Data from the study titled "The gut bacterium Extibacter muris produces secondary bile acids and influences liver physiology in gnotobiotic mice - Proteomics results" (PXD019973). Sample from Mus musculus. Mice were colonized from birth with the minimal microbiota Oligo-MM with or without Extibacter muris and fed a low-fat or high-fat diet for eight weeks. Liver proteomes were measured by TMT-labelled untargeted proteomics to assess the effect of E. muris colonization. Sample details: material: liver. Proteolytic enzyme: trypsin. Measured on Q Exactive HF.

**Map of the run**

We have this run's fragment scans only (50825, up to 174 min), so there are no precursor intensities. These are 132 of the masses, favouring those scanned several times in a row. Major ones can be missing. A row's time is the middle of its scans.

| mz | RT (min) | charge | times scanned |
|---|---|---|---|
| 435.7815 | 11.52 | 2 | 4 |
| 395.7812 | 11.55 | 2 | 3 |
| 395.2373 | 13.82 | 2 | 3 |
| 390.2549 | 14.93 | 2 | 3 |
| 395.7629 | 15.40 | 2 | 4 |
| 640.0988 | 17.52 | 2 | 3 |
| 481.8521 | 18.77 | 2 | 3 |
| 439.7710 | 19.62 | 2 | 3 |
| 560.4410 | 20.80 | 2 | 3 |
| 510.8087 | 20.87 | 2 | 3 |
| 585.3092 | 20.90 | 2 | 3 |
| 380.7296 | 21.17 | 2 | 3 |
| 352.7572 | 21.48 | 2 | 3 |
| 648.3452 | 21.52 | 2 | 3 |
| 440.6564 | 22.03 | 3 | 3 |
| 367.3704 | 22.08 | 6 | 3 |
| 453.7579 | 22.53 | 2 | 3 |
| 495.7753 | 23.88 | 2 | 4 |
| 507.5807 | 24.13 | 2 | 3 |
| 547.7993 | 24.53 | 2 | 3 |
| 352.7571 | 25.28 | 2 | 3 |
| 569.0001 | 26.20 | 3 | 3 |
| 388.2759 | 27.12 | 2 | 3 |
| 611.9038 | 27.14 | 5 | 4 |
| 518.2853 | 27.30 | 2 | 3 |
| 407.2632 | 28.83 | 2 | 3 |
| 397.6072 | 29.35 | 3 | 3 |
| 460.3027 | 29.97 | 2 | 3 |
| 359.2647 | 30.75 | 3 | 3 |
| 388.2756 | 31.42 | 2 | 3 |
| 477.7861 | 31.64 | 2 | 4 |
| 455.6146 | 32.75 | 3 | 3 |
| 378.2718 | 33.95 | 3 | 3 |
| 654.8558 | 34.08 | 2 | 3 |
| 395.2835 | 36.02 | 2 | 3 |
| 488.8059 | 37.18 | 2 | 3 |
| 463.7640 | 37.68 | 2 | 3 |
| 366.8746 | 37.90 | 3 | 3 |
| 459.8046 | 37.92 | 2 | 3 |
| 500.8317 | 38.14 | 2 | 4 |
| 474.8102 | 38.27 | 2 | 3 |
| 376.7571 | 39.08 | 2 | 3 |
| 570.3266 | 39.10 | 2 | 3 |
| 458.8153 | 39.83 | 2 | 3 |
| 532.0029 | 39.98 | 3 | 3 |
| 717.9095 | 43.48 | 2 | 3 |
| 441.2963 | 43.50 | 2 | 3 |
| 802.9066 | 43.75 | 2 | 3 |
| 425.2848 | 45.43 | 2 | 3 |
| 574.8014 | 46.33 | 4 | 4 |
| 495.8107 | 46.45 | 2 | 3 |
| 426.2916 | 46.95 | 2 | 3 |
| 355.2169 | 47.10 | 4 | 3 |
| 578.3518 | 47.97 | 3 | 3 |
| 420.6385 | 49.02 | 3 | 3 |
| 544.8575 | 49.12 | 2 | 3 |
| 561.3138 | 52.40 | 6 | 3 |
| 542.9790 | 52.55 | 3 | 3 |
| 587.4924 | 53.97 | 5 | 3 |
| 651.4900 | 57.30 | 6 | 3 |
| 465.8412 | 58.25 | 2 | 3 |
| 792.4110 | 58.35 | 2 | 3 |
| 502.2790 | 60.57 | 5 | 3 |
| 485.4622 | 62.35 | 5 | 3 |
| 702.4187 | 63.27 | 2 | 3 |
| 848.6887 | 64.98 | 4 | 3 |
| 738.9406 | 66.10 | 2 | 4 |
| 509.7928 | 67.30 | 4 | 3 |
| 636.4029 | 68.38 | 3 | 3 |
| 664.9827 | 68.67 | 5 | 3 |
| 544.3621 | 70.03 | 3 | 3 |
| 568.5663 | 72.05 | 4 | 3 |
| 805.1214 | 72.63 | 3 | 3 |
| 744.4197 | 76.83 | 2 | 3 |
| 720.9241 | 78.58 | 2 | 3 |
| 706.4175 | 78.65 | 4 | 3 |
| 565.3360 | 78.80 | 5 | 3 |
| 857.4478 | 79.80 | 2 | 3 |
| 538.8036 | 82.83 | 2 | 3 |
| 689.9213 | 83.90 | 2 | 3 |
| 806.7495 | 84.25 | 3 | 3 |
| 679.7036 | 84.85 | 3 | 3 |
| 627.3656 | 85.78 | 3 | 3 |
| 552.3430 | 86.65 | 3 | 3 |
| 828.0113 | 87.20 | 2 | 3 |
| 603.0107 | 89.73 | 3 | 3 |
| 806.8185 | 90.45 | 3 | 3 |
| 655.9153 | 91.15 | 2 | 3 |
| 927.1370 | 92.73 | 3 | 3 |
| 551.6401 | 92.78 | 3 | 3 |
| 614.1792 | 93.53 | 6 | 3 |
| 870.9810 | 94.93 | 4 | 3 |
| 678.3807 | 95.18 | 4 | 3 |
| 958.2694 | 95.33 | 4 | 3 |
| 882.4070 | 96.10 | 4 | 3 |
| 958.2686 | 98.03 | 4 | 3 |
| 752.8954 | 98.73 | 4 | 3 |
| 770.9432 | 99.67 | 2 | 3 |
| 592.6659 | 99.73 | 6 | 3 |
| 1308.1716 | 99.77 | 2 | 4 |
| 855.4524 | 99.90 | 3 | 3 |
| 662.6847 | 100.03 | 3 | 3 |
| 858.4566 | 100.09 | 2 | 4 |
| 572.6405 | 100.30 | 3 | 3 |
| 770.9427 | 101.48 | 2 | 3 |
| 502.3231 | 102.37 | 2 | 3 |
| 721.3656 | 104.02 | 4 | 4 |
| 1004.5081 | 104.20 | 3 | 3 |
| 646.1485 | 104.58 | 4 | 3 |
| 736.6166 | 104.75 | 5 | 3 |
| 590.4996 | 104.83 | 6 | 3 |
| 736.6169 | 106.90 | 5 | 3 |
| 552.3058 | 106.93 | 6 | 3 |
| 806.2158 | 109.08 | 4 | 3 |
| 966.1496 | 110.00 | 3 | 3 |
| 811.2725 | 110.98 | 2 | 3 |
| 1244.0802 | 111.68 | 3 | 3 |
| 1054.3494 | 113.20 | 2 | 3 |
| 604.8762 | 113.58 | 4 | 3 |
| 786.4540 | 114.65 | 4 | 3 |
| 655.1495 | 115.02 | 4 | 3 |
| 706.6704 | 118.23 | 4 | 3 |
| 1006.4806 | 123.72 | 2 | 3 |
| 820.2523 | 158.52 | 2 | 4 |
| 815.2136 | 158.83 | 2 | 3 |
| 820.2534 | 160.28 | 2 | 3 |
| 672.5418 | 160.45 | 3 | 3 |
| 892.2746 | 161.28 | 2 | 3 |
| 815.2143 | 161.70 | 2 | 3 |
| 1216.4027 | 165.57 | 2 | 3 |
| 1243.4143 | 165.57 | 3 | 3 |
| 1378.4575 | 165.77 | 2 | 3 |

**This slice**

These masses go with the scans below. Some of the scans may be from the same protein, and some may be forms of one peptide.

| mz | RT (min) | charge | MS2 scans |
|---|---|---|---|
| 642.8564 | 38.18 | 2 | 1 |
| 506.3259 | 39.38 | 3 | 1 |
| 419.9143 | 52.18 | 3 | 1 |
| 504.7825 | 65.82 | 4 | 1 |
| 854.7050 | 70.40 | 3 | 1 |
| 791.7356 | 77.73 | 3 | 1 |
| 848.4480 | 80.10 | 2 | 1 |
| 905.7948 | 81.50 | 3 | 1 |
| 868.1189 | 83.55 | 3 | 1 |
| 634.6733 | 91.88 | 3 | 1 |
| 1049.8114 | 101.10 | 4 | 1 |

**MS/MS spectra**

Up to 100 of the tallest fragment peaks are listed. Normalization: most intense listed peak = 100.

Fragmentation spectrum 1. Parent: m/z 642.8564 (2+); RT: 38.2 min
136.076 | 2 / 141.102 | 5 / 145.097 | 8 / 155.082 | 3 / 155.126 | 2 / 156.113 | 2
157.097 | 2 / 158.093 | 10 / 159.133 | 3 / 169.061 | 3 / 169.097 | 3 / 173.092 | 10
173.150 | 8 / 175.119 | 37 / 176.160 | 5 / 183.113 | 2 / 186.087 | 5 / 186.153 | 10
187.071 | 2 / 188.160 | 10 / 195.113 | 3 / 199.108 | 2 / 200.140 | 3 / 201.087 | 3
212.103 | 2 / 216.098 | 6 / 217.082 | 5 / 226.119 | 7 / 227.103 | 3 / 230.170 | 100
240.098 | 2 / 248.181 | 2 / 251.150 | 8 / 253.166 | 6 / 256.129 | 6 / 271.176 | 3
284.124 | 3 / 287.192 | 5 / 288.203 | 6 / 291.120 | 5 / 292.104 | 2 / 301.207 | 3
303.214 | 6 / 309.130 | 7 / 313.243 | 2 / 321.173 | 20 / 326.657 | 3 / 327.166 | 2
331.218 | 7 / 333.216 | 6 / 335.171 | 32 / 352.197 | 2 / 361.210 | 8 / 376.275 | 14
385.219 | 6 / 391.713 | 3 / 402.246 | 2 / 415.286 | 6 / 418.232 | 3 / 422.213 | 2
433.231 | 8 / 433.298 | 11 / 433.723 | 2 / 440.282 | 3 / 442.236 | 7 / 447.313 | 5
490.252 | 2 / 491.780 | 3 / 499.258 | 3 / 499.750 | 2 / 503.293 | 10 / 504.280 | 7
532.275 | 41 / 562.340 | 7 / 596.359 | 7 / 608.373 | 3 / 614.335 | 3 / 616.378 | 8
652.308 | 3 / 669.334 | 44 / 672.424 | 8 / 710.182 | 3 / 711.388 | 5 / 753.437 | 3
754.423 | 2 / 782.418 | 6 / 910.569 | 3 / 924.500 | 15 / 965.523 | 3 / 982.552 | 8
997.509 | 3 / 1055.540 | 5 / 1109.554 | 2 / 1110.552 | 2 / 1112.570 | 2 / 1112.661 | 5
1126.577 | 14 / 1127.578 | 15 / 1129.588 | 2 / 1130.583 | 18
Peak annotations: [(175.119, "y1+ +R"), (288.203, "y2+ +L"), (402.246, "y3+ +N"), (503.293, "y4+ +T"), (616.378, "y5+ +L"), (753.437, "y6+ +H"), (924.500, "y8+ +GN"), (361.210, "b1+ +[+229.1629]-M"), (418.232, "b2+ +G"), (532.275, "b3+ +N"), (669.334, "b4+ +H"), (335.171, "b4++"), (782.418, "b5+ +L"), (391.713, "b5++"), (442.236, "b6++ +T"), (997.509, "b7+ +N"), (499.258, "b7++"), (158.093, "y1-NH3+"), (271.176, "y2-NH3+"), (385.219, "y3-NH3+"), (652.308, "b4-NH3+"), (326.657, "b4-NH3++"), (433.231, "b6-H2O++"), (433.723, "b6-NH3++"), (490.252, "b7-H2O++"), (333.216, "a1+"), (504.280, "a3+"), (754.423, "a5+"), (309.130, "int GNH"), (352.197, "int HLT"), (422.213, "int GNHL"), (230.170, "whole tag")]
Ranking:
#1 [+229.1629]-MGNHLTNLR | 99%

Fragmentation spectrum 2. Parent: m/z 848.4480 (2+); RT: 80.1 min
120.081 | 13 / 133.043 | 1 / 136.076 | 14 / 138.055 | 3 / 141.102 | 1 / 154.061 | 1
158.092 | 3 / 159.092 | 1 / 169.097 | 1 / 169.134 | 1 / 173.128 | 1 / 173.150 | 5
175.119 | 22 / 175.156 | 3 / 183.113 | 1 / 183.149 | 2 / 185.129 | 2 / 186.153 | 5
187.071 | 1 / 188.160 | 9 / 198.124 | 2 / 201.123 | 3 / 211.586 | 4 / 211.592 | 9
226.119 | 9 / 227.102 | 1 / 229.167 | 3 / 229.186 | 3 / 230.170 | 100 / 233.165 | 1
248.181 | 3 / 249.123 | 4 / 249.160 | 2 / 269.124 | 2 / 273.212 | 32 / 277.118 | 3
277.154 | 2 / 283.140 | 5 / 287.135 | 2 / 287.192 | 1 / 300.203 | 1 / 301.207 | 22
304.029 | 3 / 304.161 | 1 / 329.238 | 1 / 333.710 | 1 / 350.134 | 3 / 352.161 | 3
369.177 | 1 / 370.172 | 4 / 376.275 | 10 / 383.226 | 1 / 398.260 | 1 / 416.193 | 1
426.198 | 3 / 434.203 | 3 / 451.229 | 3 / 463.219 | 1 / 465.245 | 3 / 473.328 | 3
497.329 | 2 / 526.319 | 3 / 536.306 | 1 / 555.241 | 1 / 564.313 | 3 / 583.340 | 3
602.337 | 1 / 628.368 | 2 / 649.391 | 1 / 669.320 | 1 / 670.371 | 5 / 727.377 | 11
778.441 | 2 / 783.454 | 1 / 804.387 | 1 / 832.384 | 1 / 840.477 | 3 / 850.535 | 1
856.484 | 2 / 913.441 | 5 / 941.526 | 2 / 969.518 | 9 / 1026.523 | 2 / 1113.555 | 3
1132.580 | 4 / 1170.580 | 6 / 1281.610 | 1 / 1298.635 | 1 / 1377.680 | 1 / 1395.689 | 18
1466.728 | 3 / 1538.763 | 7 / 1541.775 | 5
Peak annotations: [(175.119, "y1+ +R"), (304.161, "y2+ +E"), (451.229, "y3+ +F"), (564.313, "y4+ +L"), (727.377, "y5+ +Y"), (913.441, "y7+ +GE"), (1026.523, "y8+ +L"), (1113.555, "y9+ +S"), (1170.580, "y10+ +G"), (1298.635, "y11+ +Q"), (1395.689, "y12+ +P"), (301.207, "b1+ +[+229.1629]-A"), (398.260, "b2+ +P"), (526.319, "b3+ +Q"), (583.340, "b4+ +G"), (670.371, "b5+ +S"), (783.454, "b6+ +L"), (840.477, "b7+ +G"), (969.518, "b8+ +E"), (1132.580, "b9+ +Y"), (158.092, "y1-NH3+"), (287.135, "y2-NH3+"), (434.203, "y3-NH3+"), (1281.610, "y11-NH3+"), (1377.680, "y12-H2O+"), (273.212, "a1+"), (941.526, "a8+"), (173.128, "int SL-CO"), (183.113, "int SL-H2O"), (187.071, "int GE"), (198.124, "int PQ-CO"), (201.123, "int SL"), (226.119, "int PQ"), (249.123, "int FE-CO"), (249.160, "int YL-CO"), (277.118, "int FE"), (277.154, "int YL"), (283.140, "int PQG"), (350.134, "int GEY"), (370.172, "int PQGS"), (463.219, "int LGEY"), (120.081, "imm F"), (136.076, "imm Y"), (230.170, "whole tag")]
Ranking:
#1 [+229.1629]-APQGSLGEYLFER | 99%

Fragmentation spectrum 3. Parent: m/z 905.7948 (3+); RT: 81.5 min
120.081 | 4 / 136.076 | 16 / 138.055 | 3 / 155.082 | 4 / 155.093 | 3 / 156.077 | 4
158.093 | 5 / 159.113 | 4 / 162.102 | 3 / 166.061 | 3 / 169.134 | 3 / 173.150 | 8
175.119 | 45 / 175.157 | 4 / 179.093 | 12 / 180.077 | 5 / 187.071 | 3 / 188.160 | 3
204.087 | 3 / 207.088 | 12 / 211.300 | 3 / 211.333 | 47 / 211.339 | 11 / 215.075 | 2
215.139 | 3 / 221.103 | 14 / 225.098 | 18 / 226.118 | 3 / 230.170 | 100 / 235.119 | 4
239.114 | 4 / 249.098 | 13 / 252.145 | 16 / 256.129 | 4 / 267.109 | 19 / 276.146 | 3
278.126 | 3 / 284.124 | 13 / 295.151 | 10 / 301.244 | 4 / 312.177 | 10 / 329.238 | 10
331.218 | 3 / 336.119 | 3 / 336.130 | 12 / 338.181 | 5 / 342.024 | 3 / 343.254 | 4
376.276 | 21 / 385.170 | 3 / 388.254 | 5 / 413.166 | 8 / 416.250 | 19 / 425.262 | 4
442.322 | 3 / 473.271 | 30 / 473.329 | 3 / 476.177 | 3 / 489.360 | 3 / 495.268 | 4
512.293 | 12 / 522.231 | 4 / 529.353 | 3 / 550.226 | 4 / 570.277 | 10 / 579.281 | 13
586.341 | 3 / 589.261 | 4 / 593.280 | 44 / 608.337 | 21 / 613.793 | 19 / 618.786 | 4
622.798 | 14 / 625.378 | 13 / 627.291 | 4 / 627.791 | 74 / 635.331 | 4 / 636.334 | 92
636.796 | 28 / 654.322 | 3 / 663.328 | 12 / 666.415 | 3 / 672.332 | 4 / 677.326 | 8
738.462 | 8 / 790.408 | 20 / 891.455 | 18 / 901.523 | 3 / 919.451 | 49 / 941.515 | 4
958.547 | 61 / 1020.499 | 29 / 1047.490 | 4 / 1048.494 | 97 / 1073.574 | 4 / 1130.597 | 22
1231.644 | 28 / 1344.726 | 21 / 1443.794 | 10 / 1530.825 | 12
Peak annotations: [(175.119, "y1+ +R"), (312.177, "y2+ +H"), (425.262, "y3+ +I"), (512.293, "y4+ +S"), (625.378, "y5+ +L"), (738.462, "y6+ +I"), (901.523, "y7+ +Y"), (958.547, "y8+ +G"), (1073.574, "y9+ +D"), (1130.597, "y10+ +G"), (1231.644, "y11+ +T"), (1344.726, "y12+ +L"), (1443.794, "y13+ +V"), (1530.825, "y14+ +S"), (416.250, "b1+ +[+229.1629]-W"), (473.271, "b2+ +G"), (636.334, "b3+ +Y"), (790.408, "b5+ +PG"), (919.451, "b6+ +E"), (1048.494, "b7+ +E"), (593.280, "b8++ +H"), (636.796, "b9++ +S"), (158.093, "y1-NH3+"), (295.151, "y2-NH3+"), (495.268, "y4-NH3+"), (941.515, "y8-NH3+"), (627.791, "b9-H2O++"), (677.326, "b10-H2O++"), (388.254, "a1+"), (608.337, "a3+"), (891.455, "a6+"), (1020.499, "a7+"), (155.082, "int PG"), (187.071, "int GE"), (207.088, "int HS-H2O"), (215.139, "int LT"), (225.098, "int HS"), (239.114, "int EH-CO"), (249.098, "int EH-H2O"), (267.109, "int EH"), (284.124, "int PGE"), (336.119, "int DGY"), (338.181, "int SIH"), (413.166, "int PGEE"), (550.226, "int PGEEH"), (136.076, "imm Y"), (230.170, "whole tag")]
Ranking:
#1 [+229.1629]-WGYPGEEHSVLTGDGYILSIHR | 99%

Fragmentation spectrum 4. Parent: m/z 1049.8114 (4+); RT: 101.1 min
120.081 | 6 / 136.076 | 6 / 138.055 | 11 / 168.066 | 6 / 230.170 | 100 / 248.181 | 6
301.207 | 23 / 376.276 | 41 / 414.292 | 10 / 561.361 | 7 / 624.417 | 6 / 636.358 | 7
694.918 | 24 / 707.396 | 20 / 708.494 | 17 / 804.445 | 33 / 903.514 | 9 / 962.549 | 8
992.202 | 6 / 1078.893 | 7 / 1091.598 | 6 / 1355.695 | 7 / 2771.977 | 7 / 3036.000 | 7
Peak annotations: [(376.276, "y1+ +K[+229.1629]"), (636.358, "y3+ +ME"), (707.396, "y4+ +A"), (962.549, "y7+ +AAL"), (1091.598, "y8+ +E"), (301.207, "b1+ +[+229.1629]-A"), (414.292, "b2+ +L"), (561.361, "b3+ +F"), (804.445, "b5+ +QD"), (903.514, "b6+ +V"), (694.918, "b8++ +QK[+229.1629]"), (992.202, "b20+++"), (1078.893, "b22+++ +ME"), (120.081, "imm F"), (230.170, "whole tag")]
Ranking:
#1 [+229.1629]-ALFQDVQK[+229.1629]PSQDEWGK[+229.1629]TQEAMEAALAMEK[+229.1629] | 90%

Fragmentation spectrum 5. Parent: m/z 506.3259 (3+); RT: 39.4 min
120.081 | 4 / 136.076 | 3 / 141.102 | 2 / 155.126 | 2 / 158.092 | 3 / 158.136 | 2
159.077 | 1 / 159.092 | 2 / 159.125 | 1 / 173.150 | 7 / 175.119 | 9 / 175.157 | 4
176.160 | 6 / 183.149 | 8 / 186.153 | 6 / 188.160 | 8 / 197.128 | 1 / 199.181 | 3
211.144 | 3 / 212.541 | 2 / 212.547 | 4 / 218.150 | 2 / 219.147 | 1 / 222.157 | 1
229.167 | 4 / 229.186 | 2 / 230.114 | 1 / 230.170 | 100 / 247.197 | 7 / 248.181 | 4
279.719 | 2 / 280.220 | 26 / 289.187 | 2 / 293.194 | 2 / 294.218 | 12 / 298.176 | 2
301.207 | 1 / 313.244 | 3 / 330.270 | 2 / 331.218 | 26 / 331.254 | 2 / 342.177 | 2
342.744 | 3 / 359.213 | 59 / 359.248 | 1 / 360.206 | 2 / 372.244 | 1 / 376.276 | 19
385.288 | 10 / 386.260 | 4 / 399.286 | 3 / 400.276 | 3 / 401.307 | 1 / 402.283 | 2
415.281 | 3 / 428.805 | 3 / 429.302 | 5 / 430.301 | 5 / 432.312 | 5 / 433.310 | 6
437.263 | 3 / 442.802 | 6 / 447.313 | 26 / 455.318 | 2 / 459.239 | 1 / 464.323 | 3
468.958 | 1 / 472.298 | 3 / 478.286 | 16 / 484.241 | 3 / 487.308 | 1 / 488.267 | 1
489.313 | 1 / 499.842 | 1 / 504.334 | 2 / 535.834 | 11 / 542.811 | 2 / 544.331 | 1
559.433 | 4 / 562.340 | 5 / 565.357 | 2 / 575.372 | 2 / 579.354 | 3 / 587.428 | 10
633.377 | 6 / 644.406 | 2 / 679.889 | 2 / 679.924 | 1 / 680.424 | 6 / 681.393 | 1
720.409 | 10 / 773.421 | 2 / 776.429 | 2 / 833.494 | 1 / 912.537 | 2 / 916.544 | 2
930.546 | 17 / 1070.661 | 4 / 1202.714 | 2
Peak annotations: [(376.276, "y1+ +K[+229.1629]"), (447.313, "y2+ +A"), (562.340, "y3+ +D"), (633.377, "y4+ +A"), (720.409, "y5+ +S"), (833.494, "y6+ +I"), (930.546, "y7+ +P"), (587.428, "b1+ +[+229.1629]-K[+229.1629]"), (294.218, "b1++"), (342.744, "b2++ +P"), (399.286, "b3++ +I"), (442.802, "b4++ +S"), (1070.661, "b6+ +AD"), (535.834, "b6++"), (359.248, "y1-NH3+"), (429.302, "y2-H2O+"), (544.331, "y3-H2O+"), (912.537, "y7-H2O+"), (559.433, "a1+"), (298.176, "int PIS"), (484.241, "int PISAD"), (230.170, "whole tag")]
Ranking:
#1 [+229.1629]-K[+229.1629]PISADAK[+229.1629] | 99%

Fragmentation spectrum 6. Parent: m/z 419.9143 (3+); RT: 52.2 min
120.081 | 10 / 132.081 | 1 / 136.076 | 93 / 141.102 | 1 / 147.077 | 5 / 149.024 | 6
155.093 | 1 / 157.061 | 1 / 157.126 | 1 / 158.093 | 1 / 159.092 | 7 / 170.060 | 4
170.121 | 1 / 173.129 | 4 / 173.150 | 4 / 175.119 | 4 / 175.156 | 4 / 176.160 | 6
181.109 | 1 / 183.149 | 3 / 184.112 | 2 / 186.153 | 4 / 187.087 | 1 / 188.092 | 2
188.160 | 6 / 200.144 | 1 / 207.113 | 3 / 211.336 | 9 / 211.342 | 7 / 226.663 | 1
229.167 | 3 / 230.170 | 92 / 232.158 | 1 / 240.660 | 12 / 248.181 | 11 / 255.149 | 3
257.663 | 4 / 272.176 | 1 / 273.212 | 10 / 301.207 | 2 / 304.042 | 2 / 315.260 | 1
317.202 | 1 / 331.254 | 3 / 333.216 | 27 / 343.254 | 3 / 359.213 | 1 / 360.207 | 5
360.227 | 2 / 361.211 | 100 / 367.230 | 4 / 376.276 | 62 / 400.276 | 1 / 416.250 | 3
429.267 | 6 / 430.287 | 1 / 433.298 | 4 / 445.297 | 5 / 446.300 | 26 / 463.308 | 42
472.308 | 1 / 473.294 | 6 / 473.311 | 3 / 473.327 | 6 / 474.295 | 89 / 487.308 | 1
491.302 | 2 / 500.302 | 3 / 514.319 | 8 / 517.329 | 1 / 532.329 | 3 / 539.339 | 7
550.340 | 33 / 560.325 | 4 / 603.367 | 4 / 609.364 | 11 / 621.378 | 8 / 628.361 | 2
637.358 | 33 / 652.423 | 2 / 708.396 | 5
Peak annotations: [(376.276, "y1+ +K[+229.1629]"), (463.308, "y2+ +S"), (232.158, "y2++"), (550.340, "y3+ +S"), (621.378, "y4+ +A"), (361.211, "b1+ +[+229.1629]-M"), (474.295, "b2+ +I"), (637.358, "b3+ +Y"), (708.396, "b4+ +A"), (445.297, "y2-H2O+"), (532.329, "y3-H2O+"), (603.367, "y4-H2O+"), (333.216, "a1+"), (446.300, "a2+"), (609.364, "a3+"), (136.076, "imm Y"), (230.170, "whole tag")]
Ranking:
#1 [+229.1629]-MIYASSK[+229.1629] | 99%

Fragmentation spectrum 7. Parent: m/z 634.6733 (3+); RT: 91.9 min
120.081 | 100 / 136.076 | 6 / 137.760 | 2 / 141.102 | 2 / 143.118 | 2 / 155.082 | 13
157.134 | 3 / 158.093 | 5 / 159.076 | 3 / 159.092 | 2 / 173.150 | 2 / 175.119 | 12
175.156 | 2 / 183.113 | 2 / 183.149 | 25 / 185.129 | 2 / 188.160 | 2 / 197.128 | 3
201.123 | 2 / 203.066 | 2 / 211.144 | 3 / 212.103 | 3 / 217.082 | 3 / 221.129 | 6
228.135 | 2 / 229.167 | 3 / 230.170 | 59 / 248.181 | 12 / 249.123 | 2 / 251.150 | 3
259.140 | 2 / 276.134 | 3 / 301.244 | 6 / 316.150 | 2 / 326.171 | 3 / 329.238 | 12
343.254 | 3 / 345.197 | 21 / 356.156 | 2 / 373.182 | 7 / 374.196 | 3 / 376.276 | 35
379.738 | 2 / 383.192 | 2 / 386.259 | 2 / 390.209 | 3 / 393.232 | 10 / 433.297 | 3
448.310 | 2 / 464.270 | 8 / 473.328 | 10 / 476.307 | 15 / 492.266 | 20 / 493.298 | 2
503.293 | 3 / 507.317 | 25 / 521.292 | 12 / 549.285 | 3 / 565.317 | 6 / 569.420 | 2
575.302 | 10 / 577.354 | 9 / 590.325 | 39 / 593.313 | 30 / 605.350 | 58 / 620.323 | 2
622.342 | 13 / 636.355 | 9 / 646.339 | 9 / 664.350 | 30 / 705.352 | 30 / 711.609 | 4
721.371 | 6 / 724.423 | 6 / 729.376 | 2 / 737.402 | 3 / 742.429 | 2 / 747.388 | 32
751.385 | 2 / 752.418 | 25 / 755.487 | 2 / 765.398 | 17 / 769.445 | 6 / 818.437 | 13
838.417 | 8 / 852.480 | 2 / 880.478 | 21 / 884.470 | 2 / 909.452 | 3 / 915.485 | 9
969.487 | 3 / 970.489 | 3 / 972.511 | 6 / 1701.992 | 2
Peak annotations: [(376.276, "y1+ +K[+229.1629]"), (507.317, "y2+ +M"), (622.342, "y3+ +D"), (751.385, "y4+ +E"), (838.417, "y5+ +S"), (909.452, "y6+ +A"), (329.238, "b1+ +[+229.1629]-V"), (476.307, "b2+ +F"), (605.350, "b3+ +E"), (752.418, "b4+ +F"), (880.478, "b5+ +Q"), (301.244, "a1+"), (448.310, "a2+"), (577.354, "a3+"), (724.423, "a4+"), (852.480, "a5+"), (120.081, "imm F"), (230.170, "whole tag")]
Ranking:
#1 [+229.1629]-VFEFQLASEDMK[+229.1629] | 99%

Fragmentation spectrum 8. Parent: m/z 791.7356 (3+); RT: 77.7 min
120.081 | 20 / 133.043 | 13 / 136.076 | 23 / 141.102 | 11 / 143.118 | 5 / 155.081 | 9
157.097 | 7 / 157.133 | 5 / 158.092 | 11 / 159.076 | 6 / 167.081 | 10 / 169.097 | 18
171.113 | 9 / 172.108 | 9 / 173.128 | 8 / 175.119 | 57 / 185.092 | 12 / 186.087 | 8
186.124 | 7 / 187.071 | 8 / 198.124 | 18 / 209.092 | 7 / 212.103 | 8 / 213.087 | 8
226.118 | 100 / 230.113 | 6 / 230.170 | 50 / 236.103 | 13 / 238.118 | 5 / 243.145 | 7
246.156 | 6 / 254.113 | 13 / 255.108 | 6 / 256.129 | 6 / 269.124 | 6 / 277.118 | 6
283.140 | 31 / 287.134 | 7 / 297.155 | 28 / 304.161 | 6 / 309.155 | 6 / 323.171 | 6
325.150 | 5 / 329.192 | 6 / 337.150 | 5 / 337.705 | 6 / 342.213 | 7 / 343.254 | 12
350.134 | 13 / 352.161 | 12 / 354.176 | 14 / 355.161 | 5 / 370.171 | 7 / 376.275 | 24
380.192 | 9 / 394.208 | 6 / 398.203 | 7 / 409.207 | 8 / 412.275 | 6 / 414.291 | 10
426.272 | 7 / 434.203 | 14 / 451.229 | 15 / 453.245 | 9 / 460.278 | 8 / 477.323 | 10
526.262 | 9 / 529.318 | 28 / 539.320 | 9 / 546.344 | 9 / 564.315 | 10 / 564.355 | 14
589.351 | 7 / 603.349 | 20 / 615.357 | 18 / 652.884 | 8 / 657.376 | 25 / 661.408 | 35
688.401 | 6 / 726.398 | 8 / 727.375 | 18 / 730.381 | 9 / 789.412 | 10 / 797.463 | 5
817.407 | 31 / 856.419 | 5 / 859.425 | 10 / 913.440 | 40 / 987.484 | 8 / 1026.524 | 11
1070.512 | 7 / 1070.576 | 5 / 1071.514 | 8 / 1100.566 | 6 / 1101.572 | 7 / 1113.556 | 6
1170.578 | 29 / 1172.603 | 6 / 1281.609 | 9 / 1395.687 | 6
Against scan 2, this peptide measures about 677.30 Da heavier. The peaks in common include scan 2's y3+, y4+, y5+, y7+, y8+, y9+, y10+ and y12+.
Peak annotations: [(175.119, "y1+ +R"), (304.161, "y2+ +E"), (451.229, "y3+ +F"), (226.118, "y3++"), (564.315, "y4+ +L"), (727.375, "y5+ +Y"), (856.419, "y6+ +E"), (913.440, "y7+ +G"), (1026.524, "y8+ +L"), (1113.556, "y9+ +S"), (1170.578, "y10+ +G"), (1395.687, "y12+ +PQ"), (171.113, "b2+ +VA"), (453.245, "b5+ +GPQ"), (158.092, "y1-NH3+"), (287.134, "y2-NH3+"), (434.203, "y3-NH3+"), (1281.609, "y11-NH3+"), (143.118, "a2+"), (212.103, "int TGA-H2O"), (230.113, "int TGA"), (283.140, "int GPQ"), (297.155, "int QPA"), (323.171, "int PQP"), (350.134, "int GEY"), (354.176, "int AGPQ"), (370.171, "int PQGS"), (380.192, "int GPQP"), (394.208, "int PQPA"), (398.203, "int PAQT"), (526.262, "int PAQTGA"), (120.081, "imm F"), (136.076, "imm Y")]
Ranking:
#1 VAGPQPAQTGAPQGSLGEYLFER | 99%

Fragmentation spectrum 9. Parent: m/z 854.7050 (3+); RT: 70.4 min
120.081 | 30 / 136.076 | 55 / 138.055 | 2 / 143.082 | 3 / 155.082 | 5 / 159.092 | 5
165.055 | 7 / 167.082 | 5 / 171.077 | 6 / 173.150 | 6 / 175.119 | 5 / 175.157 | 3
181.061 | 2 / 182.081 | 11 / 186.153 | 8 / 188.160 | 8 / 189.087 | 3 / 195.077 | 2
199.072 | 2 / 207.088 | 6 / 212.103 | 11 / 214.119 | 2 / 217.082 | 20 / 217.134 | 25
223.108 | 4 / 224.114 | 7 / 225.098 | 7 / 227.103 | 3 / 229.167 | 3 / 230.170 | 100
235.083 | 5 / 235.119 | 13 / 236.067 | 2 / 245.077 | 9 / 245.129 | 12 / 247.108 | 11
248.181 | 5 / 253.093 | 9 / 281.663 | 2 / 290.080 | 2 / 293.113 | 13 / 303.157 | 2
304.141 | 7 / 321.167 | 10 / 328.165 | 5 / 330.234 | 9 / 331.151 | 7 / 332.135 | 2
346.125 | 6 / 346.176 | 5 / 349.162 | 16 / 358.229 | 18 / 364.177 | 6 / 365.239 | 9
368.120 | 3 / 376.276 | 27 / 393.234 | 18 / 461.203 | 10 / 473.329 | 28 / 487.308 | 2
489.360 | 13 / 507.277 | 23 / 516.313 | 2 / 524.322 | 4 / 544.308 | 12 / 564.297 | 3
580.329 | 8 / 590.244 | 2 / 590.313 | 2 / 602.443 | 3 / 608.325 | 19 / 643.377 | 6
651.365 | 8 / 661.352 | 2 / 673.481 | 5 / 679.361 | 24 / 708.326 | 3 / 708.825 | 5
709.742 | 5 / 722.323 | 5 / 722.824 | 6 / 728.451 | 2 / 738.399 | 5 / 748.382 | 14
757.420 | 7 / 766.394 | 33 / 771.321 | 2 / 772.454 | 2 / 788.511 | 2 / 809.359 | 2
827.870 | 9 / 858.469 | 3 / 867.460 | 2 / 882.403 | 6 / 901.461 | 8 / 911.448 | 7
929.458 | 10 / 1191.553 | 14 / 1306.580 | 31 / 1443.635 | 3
Peak annotations: [(182.081, "y1+ +Y"), (771.321, "y6+"), (393.234, "b1+ +[+229.1629]-Y"), (507.277, "b2+ +N"), (608.325, "b3+ +T"), (679.361, "b4+ +A"), (766.394, "b5+ +S"), (929.458, "b6+ +Y"), (1191.553, "b8+ +FD"), (1306.580, "b9+ +D"), (1443.635, "b10+ +H"), (722.323, "b10++"), (827.870, "b12++ +PN"), (293.113, "y2-H2O+"), (590.313, "b3-H2O+"), (661.352, "b4-H2O+"), (748.382, "b5-H2O+"), (911.448, "b6-H2O+"), (365.239, "a1+"), (580.329, "a3+"), (651.365, "a4+"), (738.399, "a5+"), (901.461, "a6+"), (328.165, "int PFT-H2O"), (346.125, "int TDE"), (346.176, "int PFT"), (349.162, "int HPN"), (368.120, "int DDH"), (461.203, "int PFTD"), (590.244, "int PFTDE"), (120.081, "imm F"), (136.076, "imm Y"), (230.170, "whole tag"), (722.824, "b10++ isotope")]
Ranking:
#1 [+229.1629]-YNTASYFDDHPNHPFTDEY | 99%

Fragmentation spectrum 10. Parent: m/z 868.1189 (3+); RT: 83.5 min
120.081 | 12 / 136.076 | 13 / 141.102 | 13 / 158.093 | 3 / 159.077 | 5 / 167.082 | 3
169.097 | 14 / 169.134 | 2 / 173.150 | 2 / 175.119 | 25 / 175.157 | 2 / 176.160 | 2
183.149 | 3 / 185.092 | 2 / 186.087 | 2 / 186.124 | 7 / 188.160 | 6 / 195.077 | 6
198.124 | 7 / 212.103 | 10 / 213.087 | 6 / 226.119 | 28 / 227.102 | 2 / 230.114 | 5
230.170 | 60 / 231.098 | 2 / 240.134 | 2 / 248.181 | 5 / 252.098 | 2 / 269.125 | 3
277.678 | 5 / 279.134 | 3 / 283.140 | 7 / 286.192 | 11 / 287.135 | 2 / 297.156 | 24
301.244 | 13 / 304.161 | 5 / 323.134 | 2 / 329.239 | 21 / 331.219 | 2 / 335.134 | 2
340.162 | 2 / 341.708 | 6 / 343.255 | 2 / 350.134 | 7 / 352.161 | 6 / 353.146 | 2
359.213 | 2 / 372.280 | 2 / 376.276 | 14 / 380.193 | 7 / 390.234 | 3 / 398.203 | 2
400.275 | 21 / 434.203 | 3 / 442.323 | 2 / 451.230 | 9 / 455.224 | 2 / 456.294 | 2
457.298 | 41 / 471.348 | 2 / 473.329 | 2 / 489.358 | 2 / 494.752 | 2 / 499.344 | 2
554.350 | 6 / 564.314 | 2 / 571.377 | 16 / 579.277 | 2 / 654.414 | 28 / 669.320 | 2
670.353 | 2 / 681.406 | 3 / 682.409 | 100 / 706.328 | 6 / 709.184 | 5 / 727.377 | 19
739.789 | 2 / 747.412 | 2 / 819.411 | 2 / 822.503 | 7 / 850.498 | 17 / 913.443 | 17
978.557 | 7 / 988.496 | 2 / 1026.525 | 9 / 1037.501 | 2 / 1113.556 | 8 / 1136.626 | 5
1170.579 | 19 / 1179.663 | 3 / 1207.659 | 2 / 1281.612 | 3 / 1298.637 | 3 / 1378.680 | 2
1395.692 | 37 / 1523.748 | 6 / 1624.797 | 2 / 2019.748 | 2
Against scan 8, this peptide measures about 229.15 Da heavier. The peaks in common include that scan's y3++, y4+, y5+, y7+, y8+, y9+, y10+ and y12+. Moved by the same mass: that scan's b5+ to 682.409.
Peak annotations: [(175.119, "y1+ +R"), (304.161, "y2+ +E"), (451.230, "y3+ +F"), (226.119, "y3++"), (564.314, "y4+ +L"), (727.377, "y5+ +Y"), (913.443, "y7+ +GE"), (1026.525, "y8+ +L"), (1113.556, "y9+ +S"), (1170.579, "y10+ +G"), (1298.637, "y11+ +Q"), (1395.692, "y12+ +P"), (1523.748, "y14+ +GA"), (1624.797, "y15+ +T"), (329.239, "b1+ +[+229.1629]-V"), (400.275, "b2+ +A"), (457.298, "b3+ +G"), (554.350, "b4+ +P"), (682.409, "b5+ +Q"), (850.498, "b7+ +PA"), (978.557, "b8+ +Q"), (1136.626, "b10+ +TG"), (1207.659, "b11+ +A"), (158.093, "y1-NH3+"), (287.135, "y2-NH3+"), (434.203, "y3-NH3+"), (1281.612, "y11-NH3+"), (301.244, "a1+"), (372.280, "a2+"), (654.414, "a5+"), (822.503, "a7+"), (1179.663, "a11+"), (141.102, "int PA-CO"), (159.077, "int TG"), (169.097, "int PA"), (186.087, "int QG"), (212.103, "int QT-H2O"), (230.114, "int QT"), (283.140, "int GPQ"), (297.156, "int QPA"), (350.134, "int GEY"), (380.193, "int GPQP"), (398.203, "int PAQT"), (455.224, "int PAQTG"), (120.081, "imm F"), (136.076, "imm Y"), (230.170, "whole tag")]
Ranking:
#1 [+229.1629]-VAGPQPAQTGAPQGSLGEYLFER | 99%

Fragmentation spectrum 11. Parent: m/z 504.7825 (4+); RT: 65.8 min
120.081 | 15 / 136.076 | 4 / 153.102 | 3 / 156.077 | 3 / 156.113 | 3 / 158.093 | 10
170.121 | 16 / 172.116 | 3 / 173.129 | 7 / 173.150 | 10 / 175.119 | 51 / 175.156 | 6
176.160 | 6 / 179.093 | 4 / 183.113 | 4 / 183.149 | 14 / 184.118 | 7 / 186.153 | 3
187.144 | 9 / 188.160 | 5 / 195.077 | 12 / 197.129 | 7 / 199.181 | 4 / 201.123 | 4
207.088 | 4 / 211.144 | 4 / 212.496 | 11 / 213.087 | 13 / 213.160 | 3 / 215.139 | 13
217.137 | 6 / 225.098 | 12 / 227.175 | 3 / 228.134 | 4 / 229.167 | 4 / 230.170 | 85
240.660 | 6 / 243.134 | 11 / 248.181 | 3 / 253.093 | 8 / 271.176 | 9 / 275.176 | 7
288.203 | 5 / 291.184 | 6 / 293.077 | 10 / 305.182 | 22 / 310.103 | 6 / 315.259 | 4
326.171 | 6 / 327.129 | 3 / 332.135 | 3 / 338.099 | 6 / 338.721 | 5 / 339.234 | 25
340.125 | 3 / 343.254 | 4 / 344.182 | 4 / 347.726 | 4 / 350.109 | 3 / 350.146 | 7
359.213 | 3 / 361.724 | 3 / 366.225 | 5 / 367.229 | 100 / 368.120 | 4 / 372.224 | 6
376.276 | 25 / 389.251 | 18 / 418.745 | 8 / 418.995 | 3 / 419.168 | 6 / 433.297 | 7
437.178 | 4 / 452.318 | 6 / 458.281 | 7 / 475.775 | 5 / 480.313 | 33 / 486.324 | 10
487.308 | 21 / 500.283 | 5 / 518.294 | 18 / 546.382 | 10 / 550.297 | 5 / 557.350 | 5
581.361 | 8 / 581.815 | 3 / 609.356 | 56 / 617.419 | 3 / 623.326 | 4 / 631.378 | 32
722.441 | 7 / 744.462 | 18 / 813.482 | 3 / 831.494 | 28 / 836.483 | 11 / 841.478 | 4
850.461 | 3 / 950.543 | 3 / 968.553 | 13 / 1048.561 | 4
Peak annotations: [(175.119, "y1+ +R"), (288.203, "y2+ +L"), (389.251, "y3+ +T"), (518.294, "y4+ +E"), (631.378, "y5+ +I"), (744.462, "y6+ +I"), (831.494, "y7+ +S"), (968.553, "y8+ +H"), (367.229, "b1+ +[+229.1629]-H"), (184.118, "b1++"), (480.313, "b2+ +L"), (240.660, "b2++"), (609.356, "b3+ +E"), (305.182, "b3++"), (722.441, "b4+ +I"), (361.724, "b4++"), (836.483, "b5+ +N"), (418.745, "b5++"), (1048.561, "b7+ +PD"), (500.283, "b11+++"), (158.093, "y1-NH3+"), (271.176, "y2-NH3+"), (372.224, "y3-NH3+"), (813.482, "y7-H2O+"), (950.543, "y8-H2O+"), (475.775, "y8-H2O++"), (581.815, "y10-H2O++"), (339.234, "a1+"), (452.318, "a2+"), (581.361, "a3+"), (173.129, "int SI-CO"), (183.113, "int SI-H2O"), (187.144, "int TL-CO"), (197.129, "int TL-H2O"), (199.181, "int II-CO"), (201.123, "int SI"), (207.088, "int HS-H2O"), (213.087, "int PD"), (215.139, "int TL"), (225.098, "int HS"), (227.175, "int II"), (228.134, "int IN"), (243.134, "int LE"), (253.093, "int DH"), (326.171, "int IET-H2O"), (327.129, "int NPD"), (340.125, "int DHS"), (344.182, "int IET"), (350.146, "int PDH"), (437.178, "int PDHS"), (230.170, "whole tag")]
Ranking:
#1 [+229.1629]-HLEINPDHSIIETLR | 99%

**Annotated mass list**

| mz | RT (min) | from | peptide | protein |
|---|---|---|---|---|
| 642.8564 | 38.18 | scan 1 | [+229.1629]-MGNHLTNLR | Ftl1 |
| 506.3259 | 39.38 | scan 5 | [+229.1629]-K[+229.1629]PISADAK[+229.1629] | Fhl1 |
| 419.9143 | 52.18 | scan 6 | [+229.1629]-MIYASSK[+229.1629] | Cfl1 (or a close relative) |
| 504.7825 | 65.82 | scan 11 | [+229.1629]-HLEINPDHSIIETLR | Hsp90aa1 |
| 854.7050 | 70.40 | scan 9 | [+229.1629]-YNTASYFDDHPNHPFTDEY | Akr1c14 |
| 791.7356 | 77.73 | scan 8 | VAGPQPAQTGAPQGSLGEYLFER | Ftl1 |
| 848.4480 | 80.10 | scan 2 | [+229.1629]-APQGSLGEYLFER | Ftl1 |
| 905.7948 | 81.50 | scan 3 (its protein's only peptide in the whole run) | [+229.1629]-WGYPGEEHSVLTGDGYILSIHR | Lipa (rests on one peptide) |
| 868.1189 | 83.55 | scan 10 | [+229.1629]-VAGPQPAQTGAPQGSLGEYLFER | Ftl1 |
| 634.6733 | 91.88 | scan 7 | [+229.1629]-VFEFQLASEDMK[+229.1629] | Akr1c14 |
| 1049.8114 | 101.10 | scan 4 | [+229.1629]-ALFQDVQK[+229.1629]PSQDEWGK[+229.1629]TQEAMEAALAMEK[+229.1629] | Ftl1 |

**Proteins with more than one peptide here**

- Scans 1, 2, 4, 8 and 10: 4 peptides of Ferritin light chain 1 (Ftl1, P29391). These scans cover residues 77-105, 145-153 and 155-177 of its 183 residues.
- Scans 7 and 9: 2 peptides of 3-alpha-hydroxysteroid dehydrogenase type 1 (Akr1c14, Q91WT7). These scans cover residues 283-294 and 305-323 of its 323 residues.